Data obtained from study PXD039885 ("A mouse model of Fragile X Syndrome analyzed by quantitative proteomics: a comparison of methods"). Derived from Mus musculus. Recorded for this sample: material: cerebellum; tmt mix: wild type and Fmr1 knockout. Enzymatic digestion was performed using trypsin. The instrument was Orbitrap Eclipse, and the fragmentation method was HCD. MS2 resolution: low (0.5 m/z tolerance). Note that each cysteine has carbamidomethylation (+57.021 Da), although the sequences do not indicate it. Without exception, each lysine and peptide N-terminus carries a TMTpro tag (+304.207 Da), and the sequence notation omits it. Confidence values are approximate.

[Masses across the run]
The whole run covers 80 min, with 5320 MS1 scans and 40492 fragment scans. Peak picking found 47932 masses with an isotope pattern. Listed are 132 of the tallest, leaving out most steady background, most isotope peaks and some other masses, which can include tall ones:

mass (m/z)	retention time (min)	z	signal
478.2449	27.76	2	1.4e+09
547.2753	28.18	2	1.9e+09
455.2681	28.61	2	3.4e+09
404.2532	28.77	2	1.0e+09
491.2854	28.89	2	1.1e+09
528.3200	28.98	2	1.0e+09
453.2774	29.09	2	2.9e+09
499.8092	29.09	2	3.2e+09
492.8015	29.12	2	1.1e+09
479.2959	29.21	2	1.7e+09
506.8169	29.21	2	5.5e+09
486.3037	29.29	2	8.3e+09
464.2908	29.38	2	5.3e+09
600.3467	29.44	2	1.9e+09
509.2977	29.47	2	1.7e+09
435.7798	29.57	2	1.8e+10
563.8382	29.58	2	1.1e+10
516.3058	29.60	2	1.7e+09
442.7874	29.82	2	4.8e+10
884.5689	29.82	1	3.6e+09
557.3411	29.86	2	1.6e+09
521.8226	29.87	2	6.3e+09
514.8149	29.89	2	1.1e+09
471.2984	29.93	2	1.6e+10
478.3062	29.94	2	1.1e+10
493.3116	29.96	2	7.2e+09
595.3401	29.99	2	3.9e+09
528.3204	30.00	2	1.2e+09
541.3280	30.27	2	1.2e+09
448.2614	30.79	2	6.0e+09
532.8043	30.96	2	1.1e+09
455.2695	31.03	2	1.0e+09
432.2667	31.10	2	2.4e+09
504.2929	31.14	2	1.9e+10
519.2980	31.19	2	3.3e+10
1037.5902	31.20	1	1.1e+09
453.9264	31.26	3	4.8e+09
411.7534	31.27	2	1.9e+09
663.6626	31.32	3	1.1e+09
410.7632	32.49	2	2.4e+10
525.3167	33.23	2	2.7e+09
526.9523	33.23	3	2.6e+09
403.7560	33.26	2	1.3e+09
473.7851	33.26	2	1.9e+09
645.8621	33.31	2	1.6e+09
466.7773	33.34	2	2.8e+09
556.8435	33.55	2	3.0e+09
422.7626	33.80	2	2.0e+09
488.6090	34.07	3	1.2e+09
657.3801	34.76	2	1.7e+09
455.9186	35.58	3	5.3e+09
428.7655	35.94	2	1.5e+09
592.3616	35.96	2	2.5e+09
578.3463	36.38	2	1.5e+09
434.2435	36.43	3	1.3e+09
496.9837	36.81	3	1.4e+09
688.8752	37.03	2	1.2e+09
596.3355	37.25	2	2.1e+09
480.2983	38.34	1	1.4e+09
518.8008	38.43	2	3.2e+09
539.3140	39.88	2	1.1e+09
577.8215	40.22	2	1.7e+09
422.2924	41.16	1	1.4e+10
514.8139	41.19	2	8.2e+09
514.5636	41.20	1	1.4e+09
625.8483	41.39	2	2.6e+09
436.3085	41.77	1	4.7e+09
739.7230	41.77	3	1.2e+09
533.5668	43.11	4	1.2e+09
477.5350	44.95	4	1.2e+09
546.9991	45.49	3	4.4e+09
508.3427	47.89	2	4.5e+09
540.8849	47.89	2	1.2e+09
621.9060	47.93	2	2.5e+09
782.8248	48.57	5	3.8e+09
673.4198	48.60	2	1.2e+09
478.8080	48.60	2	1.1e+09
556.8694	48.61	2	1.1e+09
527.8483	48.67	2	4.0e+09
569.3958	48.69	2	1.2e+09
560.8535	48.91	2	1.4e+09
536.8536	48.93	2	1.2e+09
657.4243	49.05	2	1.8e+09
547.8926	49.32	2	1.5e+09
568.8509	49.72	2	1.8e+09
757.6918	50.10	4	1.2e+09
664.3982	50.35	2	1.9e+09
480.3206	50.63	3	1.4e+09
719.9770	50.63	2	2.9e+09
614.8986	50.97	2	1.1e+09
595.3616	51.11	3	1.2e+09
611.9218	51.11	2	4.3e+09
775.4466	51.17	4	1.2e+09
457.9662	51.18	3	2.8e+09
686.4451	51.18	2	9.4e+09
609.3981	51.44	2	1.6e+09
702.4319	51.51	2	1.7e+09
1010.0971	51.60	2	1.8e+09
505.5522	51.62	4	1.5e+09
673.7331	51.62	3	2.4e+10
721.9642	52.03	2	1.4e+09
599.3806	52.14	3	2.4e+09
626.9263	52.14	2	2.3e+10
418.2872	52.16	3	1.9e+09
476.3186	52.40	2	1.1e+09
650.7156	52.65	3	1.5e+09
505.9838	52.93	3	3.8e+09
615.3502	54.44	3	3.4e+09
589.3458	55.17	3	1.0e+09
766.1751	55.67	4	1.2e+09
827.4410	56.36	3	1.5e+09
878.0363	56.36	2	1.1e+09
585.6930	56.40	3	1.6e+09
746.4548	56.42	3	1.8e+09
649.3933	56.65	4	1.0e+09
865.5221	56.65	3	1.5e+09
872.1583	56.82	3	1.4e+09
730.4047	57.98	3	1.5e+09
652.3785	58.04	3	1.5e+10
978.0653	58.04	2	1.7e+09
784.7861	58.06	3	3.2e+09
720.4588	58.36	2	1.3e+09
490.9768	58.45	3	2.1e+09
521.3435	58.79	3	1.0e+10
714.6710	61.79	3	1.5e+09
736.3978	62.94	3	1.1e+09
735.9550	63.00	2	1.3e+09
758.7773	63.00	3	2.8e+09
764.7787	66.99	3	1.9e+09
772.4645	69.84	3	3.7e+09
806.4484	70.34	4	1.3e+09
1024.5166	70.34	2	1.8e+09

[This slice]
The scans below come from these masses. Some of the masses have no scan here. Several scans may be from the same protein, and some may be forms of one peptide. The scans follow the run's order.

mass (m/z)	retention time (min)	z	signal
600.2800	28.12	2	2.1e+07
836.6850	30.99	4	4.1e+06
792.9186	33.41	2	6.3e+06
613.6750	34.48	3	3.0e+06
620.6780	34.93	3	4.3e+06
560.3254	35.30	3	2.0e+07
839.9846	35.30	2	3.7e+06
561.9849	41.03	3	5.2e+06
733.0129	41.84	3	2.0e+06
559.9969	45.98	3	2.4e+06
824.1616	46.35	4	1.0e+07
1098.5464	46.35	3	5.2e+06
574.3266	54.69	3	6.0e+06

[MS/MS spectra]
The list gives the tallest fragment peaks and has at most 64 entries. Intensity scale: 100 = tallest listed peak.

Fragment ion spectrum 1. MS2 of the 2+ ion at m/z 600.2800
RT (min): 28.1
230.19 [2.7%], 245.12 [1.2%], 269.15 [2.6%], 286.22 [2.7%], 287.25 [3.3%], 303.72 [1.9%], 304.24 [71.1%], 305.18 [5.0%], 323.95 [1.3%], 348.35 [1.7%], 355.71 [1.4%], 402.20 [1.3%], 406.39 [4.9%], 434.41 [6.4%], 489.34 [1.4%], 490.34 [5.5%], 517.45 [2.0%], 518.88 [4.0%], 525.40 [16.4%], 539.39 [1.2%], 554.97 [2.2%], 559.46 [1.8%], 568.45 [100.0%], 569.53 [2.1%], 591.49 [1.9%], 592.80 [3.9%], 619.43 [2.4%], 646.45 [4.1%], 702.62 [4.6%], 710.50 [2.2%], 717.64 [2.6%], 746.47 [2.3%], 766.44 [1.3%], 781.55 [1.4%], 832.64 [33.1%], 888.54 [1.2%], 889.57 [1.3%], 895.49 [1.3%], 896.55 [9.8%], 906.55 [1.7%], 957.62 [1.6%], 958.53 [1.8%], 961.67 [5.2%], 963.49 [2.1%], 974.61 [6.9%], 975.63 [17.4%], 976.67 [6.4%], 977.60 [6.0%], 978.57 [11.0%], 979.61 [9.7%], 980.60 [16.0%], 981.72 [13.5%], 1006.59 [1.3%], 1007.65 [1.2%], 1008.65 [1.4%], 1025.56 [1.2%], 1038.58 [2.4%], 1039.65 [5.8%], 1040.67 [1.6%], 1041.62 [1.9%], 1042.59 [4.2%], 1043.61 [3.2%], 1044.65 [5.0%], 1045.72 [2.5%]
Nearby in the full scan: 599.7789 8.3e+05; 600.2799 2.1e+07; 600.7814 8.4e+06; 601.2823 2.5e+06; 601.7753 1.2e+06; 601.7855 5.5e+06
Ranking:
  EM[Oxidation]EADER, probability 99%
From: RNA-binding protein 25 (Rbm25, B2RY56)
Fragment ions:
ion	m/z
y2 +ER	304.24
y4 +AD	490.34
y5 +E	619.43
b1 +E	434.41
b3 +M[Oxidation]E	710.50
b5 +AD	896.55
y2-H2O	286.22
y2-NH3	287.25
a1	406.39

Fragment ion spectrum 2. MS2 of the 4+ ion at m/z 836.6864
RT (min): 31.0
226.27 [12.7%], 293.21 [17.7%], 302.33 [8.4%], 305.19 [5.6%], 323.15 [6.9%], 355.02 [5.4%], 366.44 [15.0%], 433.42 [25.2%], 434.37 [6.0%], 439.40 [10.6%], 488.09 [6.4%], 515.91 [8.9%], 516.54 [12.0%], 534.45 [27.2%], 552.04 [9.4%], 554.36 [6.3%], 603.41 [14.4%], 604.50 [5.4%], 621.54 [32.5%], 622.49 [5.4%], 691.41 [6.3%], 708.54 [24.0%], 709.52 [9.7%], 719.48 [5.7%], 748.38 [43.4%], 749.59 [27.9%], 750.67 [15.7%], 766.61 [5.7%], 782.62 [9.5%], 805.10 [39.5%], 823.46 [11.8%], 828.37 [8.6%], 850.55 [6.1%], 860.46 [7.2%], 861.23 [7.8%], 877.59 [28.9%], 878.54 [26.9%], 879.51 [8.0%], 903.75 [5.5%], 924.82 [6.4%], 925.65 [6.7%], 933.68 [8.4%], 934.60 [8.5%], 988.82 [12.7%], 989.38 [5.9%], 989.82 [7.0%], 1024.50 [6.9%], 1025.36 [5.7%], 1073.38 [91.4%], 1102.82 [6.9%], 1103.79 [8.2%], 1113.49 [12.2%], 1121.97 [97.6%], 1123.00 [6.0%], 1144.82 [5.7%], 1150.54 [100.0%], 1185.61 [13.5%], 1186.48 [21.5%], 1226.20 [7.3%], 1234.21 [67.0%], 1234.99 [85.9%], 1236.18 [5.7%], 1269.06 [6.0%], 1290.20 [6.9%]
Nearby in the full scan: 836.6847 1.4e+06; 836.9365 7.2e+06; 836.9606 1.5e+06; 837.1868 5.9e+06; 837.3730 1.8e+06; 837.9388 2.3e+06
Ranking:
  QTSQQPAGPPAQQRPPPQ[Deamidated]GGPPQPGPGPQR, probability 35%
  QTSQQPAGPPAQQ[Deamidated]RPPPQGGPPQPGPGPQR, probability 30%
  QTSQQPAGPPAQ[Deamidated]QRPPPQGGPPQPGPGPQR, probability 15%
  QTSQQPAGPPAQQRPPPQGGPPQ[Deamidated]PGPGPQR, probability 10%
Localization is not certain.
From: Synapsin-1 (Syn1, O88935)
Fragment ions (first sequence):
ion	m/z
y5	554.36
y7 +PG	708.54
y7++	355.02
y9 +PQ	933.68
y10++ +P	515.91
y12 +GG	1144.82
y17++	861.23
y19++ +QQ	989.38
y21++ +PA	1073.38
y22++ +P	1121.97
y22+++	748.38
y23++ +G	1150.54
y24++ +A	1185.61
y25++ +P	1234.21
y25+++	823.46
b1 +Q	433.42
b2 +T	534.45
b3 +S	621.54
b5 +QQ	877.59
b8 +PAG	1102.82
b8++	552.04
y7-NH3	691.41
b3-H2O	603.41
y4-H2O or b5++	439.40
b1 iso1	434.37
b3 iso1	622.49
y7 iso1	709.52

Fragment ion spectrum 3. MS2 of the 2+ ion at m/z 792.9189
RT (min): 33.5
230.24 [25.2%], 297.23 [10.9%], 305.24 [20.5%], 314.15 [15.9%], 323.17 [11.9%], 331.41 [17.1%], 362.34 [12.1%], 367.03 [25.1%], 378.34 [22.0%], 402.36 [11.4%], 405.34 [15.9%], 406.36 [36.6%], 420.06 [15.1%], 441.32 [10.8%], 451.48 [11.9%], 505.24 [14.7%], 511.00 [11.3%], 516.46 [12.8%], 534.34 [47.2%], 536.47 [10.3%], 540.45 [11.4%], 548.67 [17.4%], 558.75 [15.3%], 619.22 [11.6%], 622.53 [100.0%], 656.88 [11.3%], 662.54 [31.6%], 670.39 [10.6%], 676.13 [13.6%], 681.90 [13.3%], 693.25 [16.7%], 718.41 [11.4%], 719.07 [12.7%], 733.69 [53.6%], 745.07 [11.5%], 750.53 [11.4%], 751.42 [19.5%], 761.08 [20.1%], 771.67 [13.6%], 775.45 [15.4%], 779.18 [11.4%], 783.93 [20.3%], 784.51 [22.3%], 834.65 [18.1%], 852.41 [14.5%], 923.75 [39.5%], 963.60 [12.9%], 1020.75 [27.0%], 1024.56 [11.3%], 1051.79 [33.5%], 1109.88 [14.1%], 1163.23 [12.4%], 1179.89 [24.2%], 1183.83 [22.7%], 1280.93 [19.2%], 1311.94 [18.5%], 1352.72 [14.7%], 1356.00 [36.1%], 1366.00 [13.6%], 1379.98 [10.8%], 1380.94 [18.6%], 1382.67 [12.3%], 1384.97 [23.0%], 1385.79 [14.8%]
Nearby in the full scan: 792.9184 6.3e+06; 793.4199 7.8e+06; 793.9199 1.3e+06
Ranking:
  TQQATEGYAGVR, probability 99%
From: Dystonin (Dst, Q91ZU6)
Fragment ions:
ion	m/z
y3 +GVR	331.41
y4 +A	402.36
y6 +GY	622.53
y7 +E	751.42
y9 +AT	923.75
y10 +Q	1051.79
y11 +Q	1179.89
b1 +T	406.36
b2 +Q	534.34
b3 +Q	662.54
b4 +A	733.69
b5 +T	834.65
b6 +E	963.60
b7 +G	1020.75
b8 +Y	1183.83
b10 +AG	1311.94
b2-H2O	516.46
a1	378.34
p-H2O++	783.93

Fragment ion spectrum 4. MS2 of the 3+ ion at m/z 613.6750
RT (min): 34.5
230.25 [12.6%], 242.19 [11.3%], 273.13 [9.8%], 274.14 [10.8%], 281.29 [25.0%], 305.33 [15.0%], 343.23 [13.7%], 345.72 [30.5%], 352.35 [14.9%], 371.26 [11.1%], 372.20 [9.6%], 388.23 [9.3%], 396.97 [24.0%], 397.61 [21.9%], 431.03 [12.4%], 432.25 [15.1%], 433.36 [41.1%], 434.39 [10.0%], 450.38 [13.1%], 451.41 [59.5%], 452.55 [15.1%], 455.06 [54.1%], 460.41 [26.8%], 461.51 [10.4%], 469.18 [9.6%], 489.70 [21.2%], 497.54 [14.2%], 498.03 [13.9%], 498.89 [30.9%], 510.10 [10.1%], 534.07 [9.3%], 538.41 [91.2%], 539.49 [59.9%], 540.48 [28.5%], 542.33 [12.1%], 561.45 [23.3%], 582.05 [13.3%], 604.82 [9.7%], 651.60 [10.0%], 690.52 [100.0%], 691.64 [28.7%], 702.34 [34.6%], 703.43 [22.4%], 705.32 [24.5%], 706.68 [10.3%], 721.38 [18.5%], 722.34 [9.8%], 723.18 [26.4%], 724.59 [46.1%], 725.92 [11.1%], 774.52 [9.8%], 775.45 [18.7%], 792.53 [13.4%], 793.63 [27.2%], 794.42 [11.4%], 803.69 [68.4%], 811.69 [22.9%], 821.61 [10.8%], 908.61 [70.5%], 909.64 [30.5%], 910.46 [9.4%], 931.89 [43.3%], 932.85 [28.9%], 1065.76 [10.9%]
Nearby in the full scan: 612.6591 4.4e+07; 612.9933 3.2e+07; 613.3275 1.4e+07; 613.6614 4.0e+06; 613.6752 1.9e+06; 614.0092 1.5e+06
Ranking:
  QQELQPSGESK, probability 99%
From: Dystonin (Dst, Q91ZU6)
Fragment ions:
ion	m/z
y1 +K	451.41
y2 +S	538.41
y4 +GE	724.59
y5 +S	811.69
y6 +P	908.61
y6++	455.06
b1 +Q	433.36
b2 +Q	561.45
b3 +E	690.52
b4 +L	803.69
b9++	651.60
y1 iso1	452.55
b3 iso1	691.64
y6 iso1	909.64

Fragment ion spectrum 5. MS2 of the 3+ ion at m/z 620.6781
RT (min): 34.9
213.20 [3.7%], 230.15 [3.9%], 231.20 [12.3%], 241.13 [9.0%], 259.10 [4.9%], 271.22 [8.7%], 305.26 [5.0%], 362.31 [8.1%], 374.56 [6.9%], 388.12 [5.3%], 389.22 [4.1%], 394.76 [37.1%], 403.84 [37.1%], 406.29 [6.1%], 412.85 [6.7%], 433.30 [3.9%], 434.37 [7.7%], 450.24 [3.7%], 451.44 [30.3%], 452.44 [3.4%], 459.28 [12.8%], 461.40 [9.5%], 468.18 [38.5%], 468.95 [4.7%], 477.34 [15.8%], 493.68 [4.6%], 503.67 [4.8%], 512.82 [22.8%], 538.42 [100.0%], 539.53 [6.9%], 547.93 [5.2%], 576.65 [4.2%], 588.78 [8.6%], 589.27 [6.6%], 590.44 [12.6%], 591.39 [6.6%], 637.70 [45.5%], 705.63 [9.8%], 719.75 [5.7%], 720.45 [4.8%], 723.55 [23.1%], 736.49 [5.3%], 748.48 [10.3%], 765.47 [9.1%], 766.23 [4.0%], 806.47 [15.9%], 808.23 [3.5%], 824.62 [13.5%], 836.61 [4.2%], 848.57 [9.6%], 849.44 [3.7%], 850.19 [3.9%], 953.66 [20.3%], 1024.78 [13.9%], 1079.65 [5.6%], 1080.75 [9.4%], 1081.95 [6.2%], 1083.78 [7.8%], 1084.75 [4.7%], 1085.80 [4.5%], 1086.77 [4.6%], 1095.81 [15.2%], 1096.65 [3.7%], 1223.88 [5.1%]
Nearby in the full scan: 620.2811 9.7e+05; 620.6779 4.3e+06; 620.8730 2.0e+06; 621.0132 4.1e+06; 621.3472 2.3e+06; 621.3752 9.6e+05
Ranking:
  TSETTEAAQVSK, probability 99%
From: PDZ domain-containing protein 8 (Pdzd8, B9EJ80)
Fragment ions:
ion	m/z
y1 +K	451.44
y2 +S	538.42
y3 +V	637.70
y4 +Q	765.47
y5 +A	836.61
b1 +T	406.29
b4 +SET	723.55
b5 +T	824.62
b6 +E	953.66
b6++	477.34
b7 +A	1024.78
b7++	512.82
b8 +A	1095.81
b9 +Q	1223.88
y1-NH3	434.37
y4-NH3	748.48
b5-H2O	806.47
b11++ or b4-H2O	705.63
y1 iso1	452.44
b8 iso1	1096.65

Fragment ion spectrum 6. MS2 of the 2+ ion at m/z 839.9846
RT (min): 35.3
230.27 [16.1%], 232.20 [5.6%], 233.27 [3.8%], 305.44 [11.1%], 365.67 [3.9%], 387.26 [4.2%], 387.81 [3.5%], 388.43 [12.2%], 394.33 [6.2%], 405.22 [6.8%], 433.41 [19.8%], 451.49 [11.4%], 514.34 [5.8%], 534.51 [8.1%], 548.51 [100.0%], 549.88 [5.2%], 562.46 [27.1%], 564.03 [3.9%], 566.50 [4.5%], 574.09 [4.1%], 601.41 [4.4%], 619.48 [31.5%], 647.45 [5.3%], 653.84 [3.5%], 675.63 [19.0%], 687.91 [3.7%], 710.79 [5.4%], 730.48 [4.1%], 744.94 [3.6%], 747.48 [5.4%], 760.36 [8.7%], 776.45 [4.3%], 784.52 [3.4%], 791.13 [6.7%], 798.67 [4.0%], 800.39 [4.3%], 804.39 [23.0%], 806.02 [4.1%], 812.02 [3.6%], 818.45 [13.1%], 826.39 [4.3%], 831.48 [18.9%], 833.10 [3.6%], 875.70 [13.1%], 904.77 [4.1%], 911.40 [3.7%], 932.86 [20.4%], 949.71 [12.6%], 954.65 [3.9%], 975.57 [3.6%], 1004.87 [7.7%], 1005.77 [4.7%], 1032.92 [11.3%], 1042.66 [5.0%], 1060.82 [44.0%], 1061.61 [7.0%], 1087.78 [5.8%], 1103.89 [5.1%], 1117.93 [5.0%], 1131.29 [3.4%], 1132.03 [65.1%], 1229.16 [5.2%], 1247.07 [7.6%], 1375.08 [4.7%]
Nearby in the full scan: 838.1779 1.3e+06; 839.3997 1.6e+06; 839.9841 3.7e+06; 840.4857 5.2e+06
Ranking:
  QEIEQQAPK, probability 99%
From: Dystonin (Dst, Q91ZU6)
Fragment ions:
ion	m/z
y1 +K	451.49
y2 +P	548.51
y3 +A	619.48
y4 +Q	747.48
y5 +Q	875.70
y6 +E	1004.87
y7 +I	1117.93
b1 +Q	433.41
b2 +E	562.46
b3 +I	675.63
b4 +E	804.39
b5 +Q	932.86
b6 +Q	1060.82
b7 +A	1132.03
b6-H2O	1042.66
a2	534.51
a3	647.45
a5	904.77
p-H2O++	831.48
y6 iso1	1005.77

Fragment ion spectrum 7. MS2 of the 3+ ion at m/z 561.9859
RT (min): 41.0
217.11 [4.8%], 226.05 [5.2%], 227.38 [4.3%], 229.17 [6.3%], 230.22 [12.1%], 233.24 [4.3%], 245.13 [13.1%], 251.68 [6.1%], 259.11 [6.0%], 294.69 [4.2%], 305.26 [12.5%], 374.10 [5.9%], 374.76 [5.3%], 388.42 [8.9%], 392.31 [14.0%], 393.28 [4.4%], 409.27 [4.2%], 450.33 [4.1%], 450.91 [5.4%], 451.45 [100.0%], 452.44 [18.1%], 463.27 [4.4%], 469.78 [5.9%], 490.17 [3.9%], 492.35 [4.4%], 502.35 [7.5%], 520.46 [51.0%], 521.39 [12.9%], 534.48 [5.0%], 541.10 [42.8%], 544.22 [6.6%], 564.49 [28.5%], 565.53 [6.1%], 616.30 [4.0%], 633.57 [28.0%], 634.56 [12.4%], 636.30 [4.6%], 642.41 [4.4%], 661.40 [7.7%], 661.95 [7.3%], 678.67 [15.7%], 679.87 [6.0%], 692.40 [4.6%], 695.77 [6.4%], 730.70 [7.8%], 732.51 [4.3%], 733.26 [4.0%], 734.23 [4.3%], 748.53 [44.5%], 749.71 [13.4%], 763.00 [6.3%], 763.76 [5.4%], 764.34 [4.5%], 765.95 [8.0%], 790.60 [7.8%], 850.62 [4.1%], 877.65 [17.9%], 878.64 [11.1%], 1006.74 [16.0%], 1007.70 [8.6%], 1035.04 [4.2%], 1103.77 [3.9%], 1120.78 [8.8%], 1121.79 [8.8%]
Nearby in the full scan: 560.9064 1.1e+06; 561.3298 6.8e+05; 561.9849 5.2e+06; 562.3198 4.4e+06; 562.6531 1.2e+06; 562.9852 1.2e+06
Ranking:
  SQLDEENLK, probability 99%
From: Serine/threonine-protein kinase SIK3 (Sik3, Q6P4S6)
Fragment ions:
ion	m/z
y1 +K	451.45
y2 +L	564.49
y3 +N	678.67
b1 +S	392.31
b2 +Q	520.46
b3 +L	633.57
b4 +D	748.53
b5 +E	877.65
b6 +E	1006.74
b7 +N	1120.78
b1 iso1	393.28
y1 iso1	452.44
b2 iso1	521.39
y2 iso1	565.53
b3 iso1	634.56
b4 iso1	749.71
b5 iso1	878.64
b6 iso1	1007.70

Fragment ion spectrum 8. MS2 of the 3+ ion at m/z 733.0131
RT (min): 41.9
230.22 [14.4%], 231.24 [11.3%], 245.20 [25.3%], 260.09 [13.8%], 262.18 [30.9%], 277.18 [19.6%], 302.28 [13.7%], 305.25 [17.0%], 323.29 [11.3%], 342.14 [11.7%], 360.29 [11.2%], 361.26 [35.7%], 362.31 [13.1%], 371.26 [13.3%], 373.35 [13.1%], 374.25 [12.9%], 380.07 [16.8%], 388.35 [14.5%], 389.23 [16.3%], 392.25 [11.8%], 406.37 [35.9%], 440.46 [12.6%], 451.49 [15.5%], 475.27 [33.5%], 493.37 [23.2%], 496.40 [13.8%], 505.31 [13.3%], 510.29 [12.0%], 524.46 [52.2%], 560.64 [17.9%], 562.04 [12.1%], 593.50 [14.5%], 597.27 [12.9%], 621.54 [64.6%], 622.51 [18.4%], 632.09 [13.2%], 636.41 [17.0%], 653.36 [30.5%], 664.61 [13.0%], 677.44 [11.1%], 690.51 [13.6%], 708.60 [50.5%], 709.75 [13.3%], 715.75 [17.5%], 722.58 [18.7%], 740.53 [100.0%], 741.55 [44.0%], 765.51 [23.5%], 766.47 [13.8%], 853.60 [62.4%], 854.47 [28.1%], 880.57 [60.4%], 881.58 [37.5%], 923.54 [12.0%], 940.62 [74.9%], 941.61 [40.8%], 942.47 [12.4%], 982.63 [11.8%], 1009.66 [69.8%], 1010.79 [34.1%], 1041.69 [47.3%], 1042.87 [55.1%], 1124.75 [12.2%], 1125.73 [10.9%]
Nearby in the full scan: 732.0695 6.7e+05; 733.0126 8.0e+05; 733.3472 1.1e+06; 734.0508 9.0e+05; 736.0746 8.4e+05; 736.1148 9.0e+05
Ranking:
  TSQSGDEM[Oxidation]TSLSEYVSR, probability 99%
From: Heat shock protein HSP 90-beta (Hsp90ab1, P11499)
Fragment ions:
ion	m/z
y2 +SR	262.18
y3 +V	361.26
y4 +Y	524.46
y5 +E	653.36
y6 +S	740.53
y7 +L	853.60
y8 +S	940.62
y9 +T	1041.69
b1 +T	406.37
b2 +S	493.37
b3 +Q	621.54
b4 +S	708.60
b5 +G	765.51
b6 +D	880.57
b7 +E	1009.66
y5-NH3	636.41
b4-H2O	690.51
a3	593.50
b3 iso1	622.51
b4 iso1	709.75
y6 iso1	741.55
b5 iso1	766.47
y7 iso1	854.47
b6 iso1	881.58
y8 iso1	941.61
b7 iso1	1010.79

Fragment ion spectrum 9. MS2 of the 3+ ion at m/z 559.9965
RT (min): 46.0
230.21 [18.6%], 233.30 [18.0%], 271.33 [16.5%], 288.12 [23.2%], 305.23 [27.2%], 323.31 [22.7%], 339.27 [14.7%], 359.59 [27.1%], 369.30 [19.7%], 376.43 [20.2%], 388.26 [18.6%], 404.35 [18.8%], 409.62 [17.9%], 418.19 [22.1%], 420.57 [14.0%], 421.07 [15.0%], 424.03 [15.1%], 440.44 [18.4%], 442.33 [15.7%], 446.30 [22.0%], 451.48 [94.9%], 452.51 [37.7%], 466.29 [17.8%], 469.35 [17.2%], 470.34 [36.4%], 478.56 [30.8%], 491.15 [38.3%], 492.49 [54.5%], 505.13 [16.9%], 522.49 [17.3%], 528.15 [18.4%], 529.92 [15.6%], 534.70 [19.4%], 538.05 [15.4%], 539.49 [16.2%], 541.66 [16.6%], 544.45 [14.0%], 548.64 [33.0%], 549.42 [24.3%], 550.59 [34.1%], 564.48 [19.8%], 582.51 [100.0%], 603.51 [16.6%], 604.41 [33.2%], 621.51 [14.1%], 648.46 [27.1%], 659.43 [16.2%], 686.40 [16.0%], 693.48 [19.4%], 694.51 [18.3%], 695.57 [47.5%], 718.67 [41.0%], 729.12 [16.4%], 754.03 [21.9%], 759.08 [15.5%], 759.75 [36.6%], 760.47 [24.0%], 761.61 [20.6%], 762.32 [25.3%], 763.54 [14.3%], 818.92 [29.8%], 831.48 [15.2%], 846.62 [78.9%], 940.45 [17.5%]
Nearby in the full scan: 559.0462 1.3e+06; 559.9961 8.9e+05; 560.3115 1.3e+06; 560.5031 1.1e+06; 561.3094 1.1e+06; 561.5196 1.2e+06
Ranking:
  WINQHLMK, probability 99%
From: Dystonin (Dst, Q91ZU6)
Fragment ions:
ion	m/z
y1 +K	451.48
y2 +M	582.51
y3 +L	695.57
y6++ +NQH	538.05
b2 +WI	604.41
b3 +N	718.67
b4 +Q	846.62
b4++	424.03
b5++ +H	492.49
y2-H2O	564.48
y1 iso1	452.51

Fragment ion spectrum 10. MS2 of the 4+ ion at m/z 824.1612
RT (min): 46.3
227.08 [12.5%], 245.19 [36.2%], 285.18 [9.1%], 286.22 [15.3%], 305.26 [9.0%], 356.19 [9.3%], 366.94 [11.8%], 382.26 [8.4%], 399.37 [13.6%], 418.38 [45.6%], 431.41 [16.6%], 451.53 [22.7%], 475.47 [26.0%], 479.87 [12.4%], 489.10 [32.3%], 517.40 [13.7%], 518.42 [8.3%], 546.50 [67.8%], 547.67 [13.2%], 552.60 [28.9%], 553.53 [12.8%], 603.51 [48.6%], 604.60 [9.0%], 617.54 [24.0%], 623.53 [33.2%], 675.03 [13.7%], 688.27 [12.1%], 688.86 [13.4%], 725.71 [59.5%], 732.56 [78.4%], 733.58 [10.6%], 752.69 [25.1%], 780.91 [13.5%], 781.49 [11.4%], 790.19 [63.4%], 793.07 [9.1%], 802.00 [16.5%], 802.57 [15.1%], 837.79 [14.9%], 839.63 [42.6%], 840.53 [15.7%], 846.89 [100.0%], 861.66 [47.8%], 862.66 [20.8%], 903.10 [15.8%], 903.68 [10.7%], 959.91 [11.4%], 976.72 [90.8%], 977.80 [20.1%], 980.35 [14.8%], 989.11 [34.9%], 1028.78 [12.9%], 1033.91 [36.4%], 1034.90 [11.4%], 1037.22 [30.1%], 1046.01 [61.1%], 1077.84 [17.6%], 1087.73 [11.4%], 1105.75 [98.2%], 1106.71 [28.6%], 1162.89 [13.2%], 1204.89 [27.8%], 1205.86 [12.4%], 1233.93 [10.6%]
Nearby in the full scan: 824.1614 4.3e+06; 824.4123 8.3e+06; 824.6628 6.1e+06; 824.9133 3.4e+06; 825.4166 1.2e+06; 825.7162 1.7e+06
Ranking:
  LGAGEEDEVNGNLLETDAEGHSEATK, probability 99%
From: Dystonin (Dst, Q91ZU6)
Fragment ions:
ion	m/z
y1 +K	451.53
y2 +T	552.60
y3 +A	623.53
y4 +E	752.69
y5 +S	839.63
y6 +H	976.72
y7 +G	1033.91
y8 +E	1162.89
y9 +A	1233.93
y9++	617.54
y10++ +D	675.03
y11++ +T	725.71
y12++ +E	790.19
y13++ +L	846.89
y14++ +L	903.10
y17++ +NGN	1046.01
b1 +L	418.38
b2 +G	475.47
b3 +A	546.50
b4 +G	603.51
b5 +E	732.56
b6 +E	861.66
b8 +DE	1105.75
b9 +V	1204.89
b13++	802.00
y13-H2O++	837.79
b8-H2O	1087.73
b13-H2O++	793.07
y6++ or b7++	489.10
y25+++ or y15++	959.91
b3 iso1	547.67
y2 iso1	553.53
b4 iso1	604.60
b5 iso1	733.58
y5 iso1	840.53
b6 iso1	862.66
y6 iso1	977.80
y7 iso1	1034.90
b8 iso1	1106.71
b9 iso1	1205.86

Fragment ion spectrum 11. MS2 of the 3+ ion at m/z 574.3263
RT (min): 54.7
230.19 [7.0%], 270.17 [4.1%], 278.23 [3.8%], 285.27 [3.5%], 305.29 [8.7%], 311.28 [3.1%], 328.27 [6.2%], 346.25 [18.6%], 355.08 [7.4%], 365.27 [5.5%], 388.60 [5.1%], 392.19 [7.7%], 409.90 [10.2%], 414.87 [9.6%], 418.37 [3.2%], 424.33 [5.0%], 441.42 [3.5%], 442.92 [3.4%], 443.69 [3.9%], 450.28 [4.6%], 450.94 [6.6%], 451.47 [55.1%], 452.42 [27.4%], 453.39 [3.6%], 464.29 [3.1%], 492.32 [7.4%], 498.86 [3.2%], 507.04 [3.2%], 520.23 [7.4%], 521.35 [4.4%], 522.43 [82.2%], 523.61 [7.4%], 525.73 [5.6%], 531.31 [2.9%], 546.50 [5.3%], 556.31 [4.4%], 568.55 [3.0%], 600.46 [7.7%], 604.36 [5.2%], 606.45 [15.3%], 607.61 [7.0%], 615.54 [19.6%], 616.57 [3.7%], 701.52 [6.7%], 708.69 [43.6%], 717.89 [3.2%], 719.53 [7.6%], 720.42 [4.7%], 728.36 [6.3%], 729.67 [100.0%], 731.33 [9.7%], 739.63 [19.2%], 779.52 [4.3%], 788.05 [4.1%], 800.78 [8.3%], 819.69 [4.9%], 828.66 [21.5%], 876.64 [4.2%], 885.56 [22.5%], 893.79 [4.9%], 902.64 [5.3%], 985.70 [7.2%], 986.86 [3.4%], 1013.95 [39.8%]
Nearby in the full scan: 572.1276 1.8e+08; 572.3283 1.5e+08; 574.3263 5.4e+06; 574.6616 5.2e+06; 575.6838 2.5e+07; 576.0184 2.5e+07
Ranking:
  FYNVGQWAK, probability 99%
From: DOMON domain-containing protein FRRS1L (Frrs1l, B1AXV0)
Fragment ions:
ion	m/z
y1 +K	451.47
y2 +A	522.43
y3 +W	708.69
y5 +GQ	893.79
b2 +FY	615.54
b3 +N	729.67
b4 +V	828.66
b4++	414.87
b5 +G	885.56
b6 +Q	1013.95
a3	701.52
y2 iso1	523.61
b2 iso1	616.57

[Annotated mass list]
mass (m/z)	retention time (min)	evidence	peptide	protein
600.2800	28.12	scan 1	EM[Oxidation]EADER	Rbm25
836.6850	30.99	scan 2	QTSQQPAGPPAQQRPPPQ[Deamidated]GGPPQPGPGPQR (site uncertain)	Syn1
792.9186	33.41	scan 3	TQQATEGYAGVR	Dst
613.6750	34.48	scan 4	QQELQPSGESK	Dst
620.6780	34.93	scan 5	TSETTEAAQVSK	Pdzd8
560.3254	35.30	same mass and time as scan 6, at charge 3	QEIEQQAPK	Dst
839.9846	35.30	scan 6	QEIEQQAPK	Dst
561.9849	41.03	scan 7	SQLDEENLK	Sik3
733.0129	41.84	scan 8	TSQSGDEM[Oxidation]TSLSEYVSR	Hsp90ab1
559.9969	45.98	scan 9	WINQHLMK	Dst
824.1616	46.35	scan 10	LGAGEEDEVNGNLLETDAEGHSEATK	Dst
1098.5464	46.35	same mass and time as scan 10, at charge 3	LGAGEEDEVNGNLLETDAEGHSEATK	Dst
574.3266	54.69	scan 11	FYNVGQWAK	Frrs1l

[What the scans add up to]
- Scans 3, 4, 6, 9 and 10: 5 peptides of Dystonin (Dst, Q91ZU6). These scans cover residues 44-51, 161-172, 1534-1544, 3744-3769 and 4715-4723 of its 7393 residues.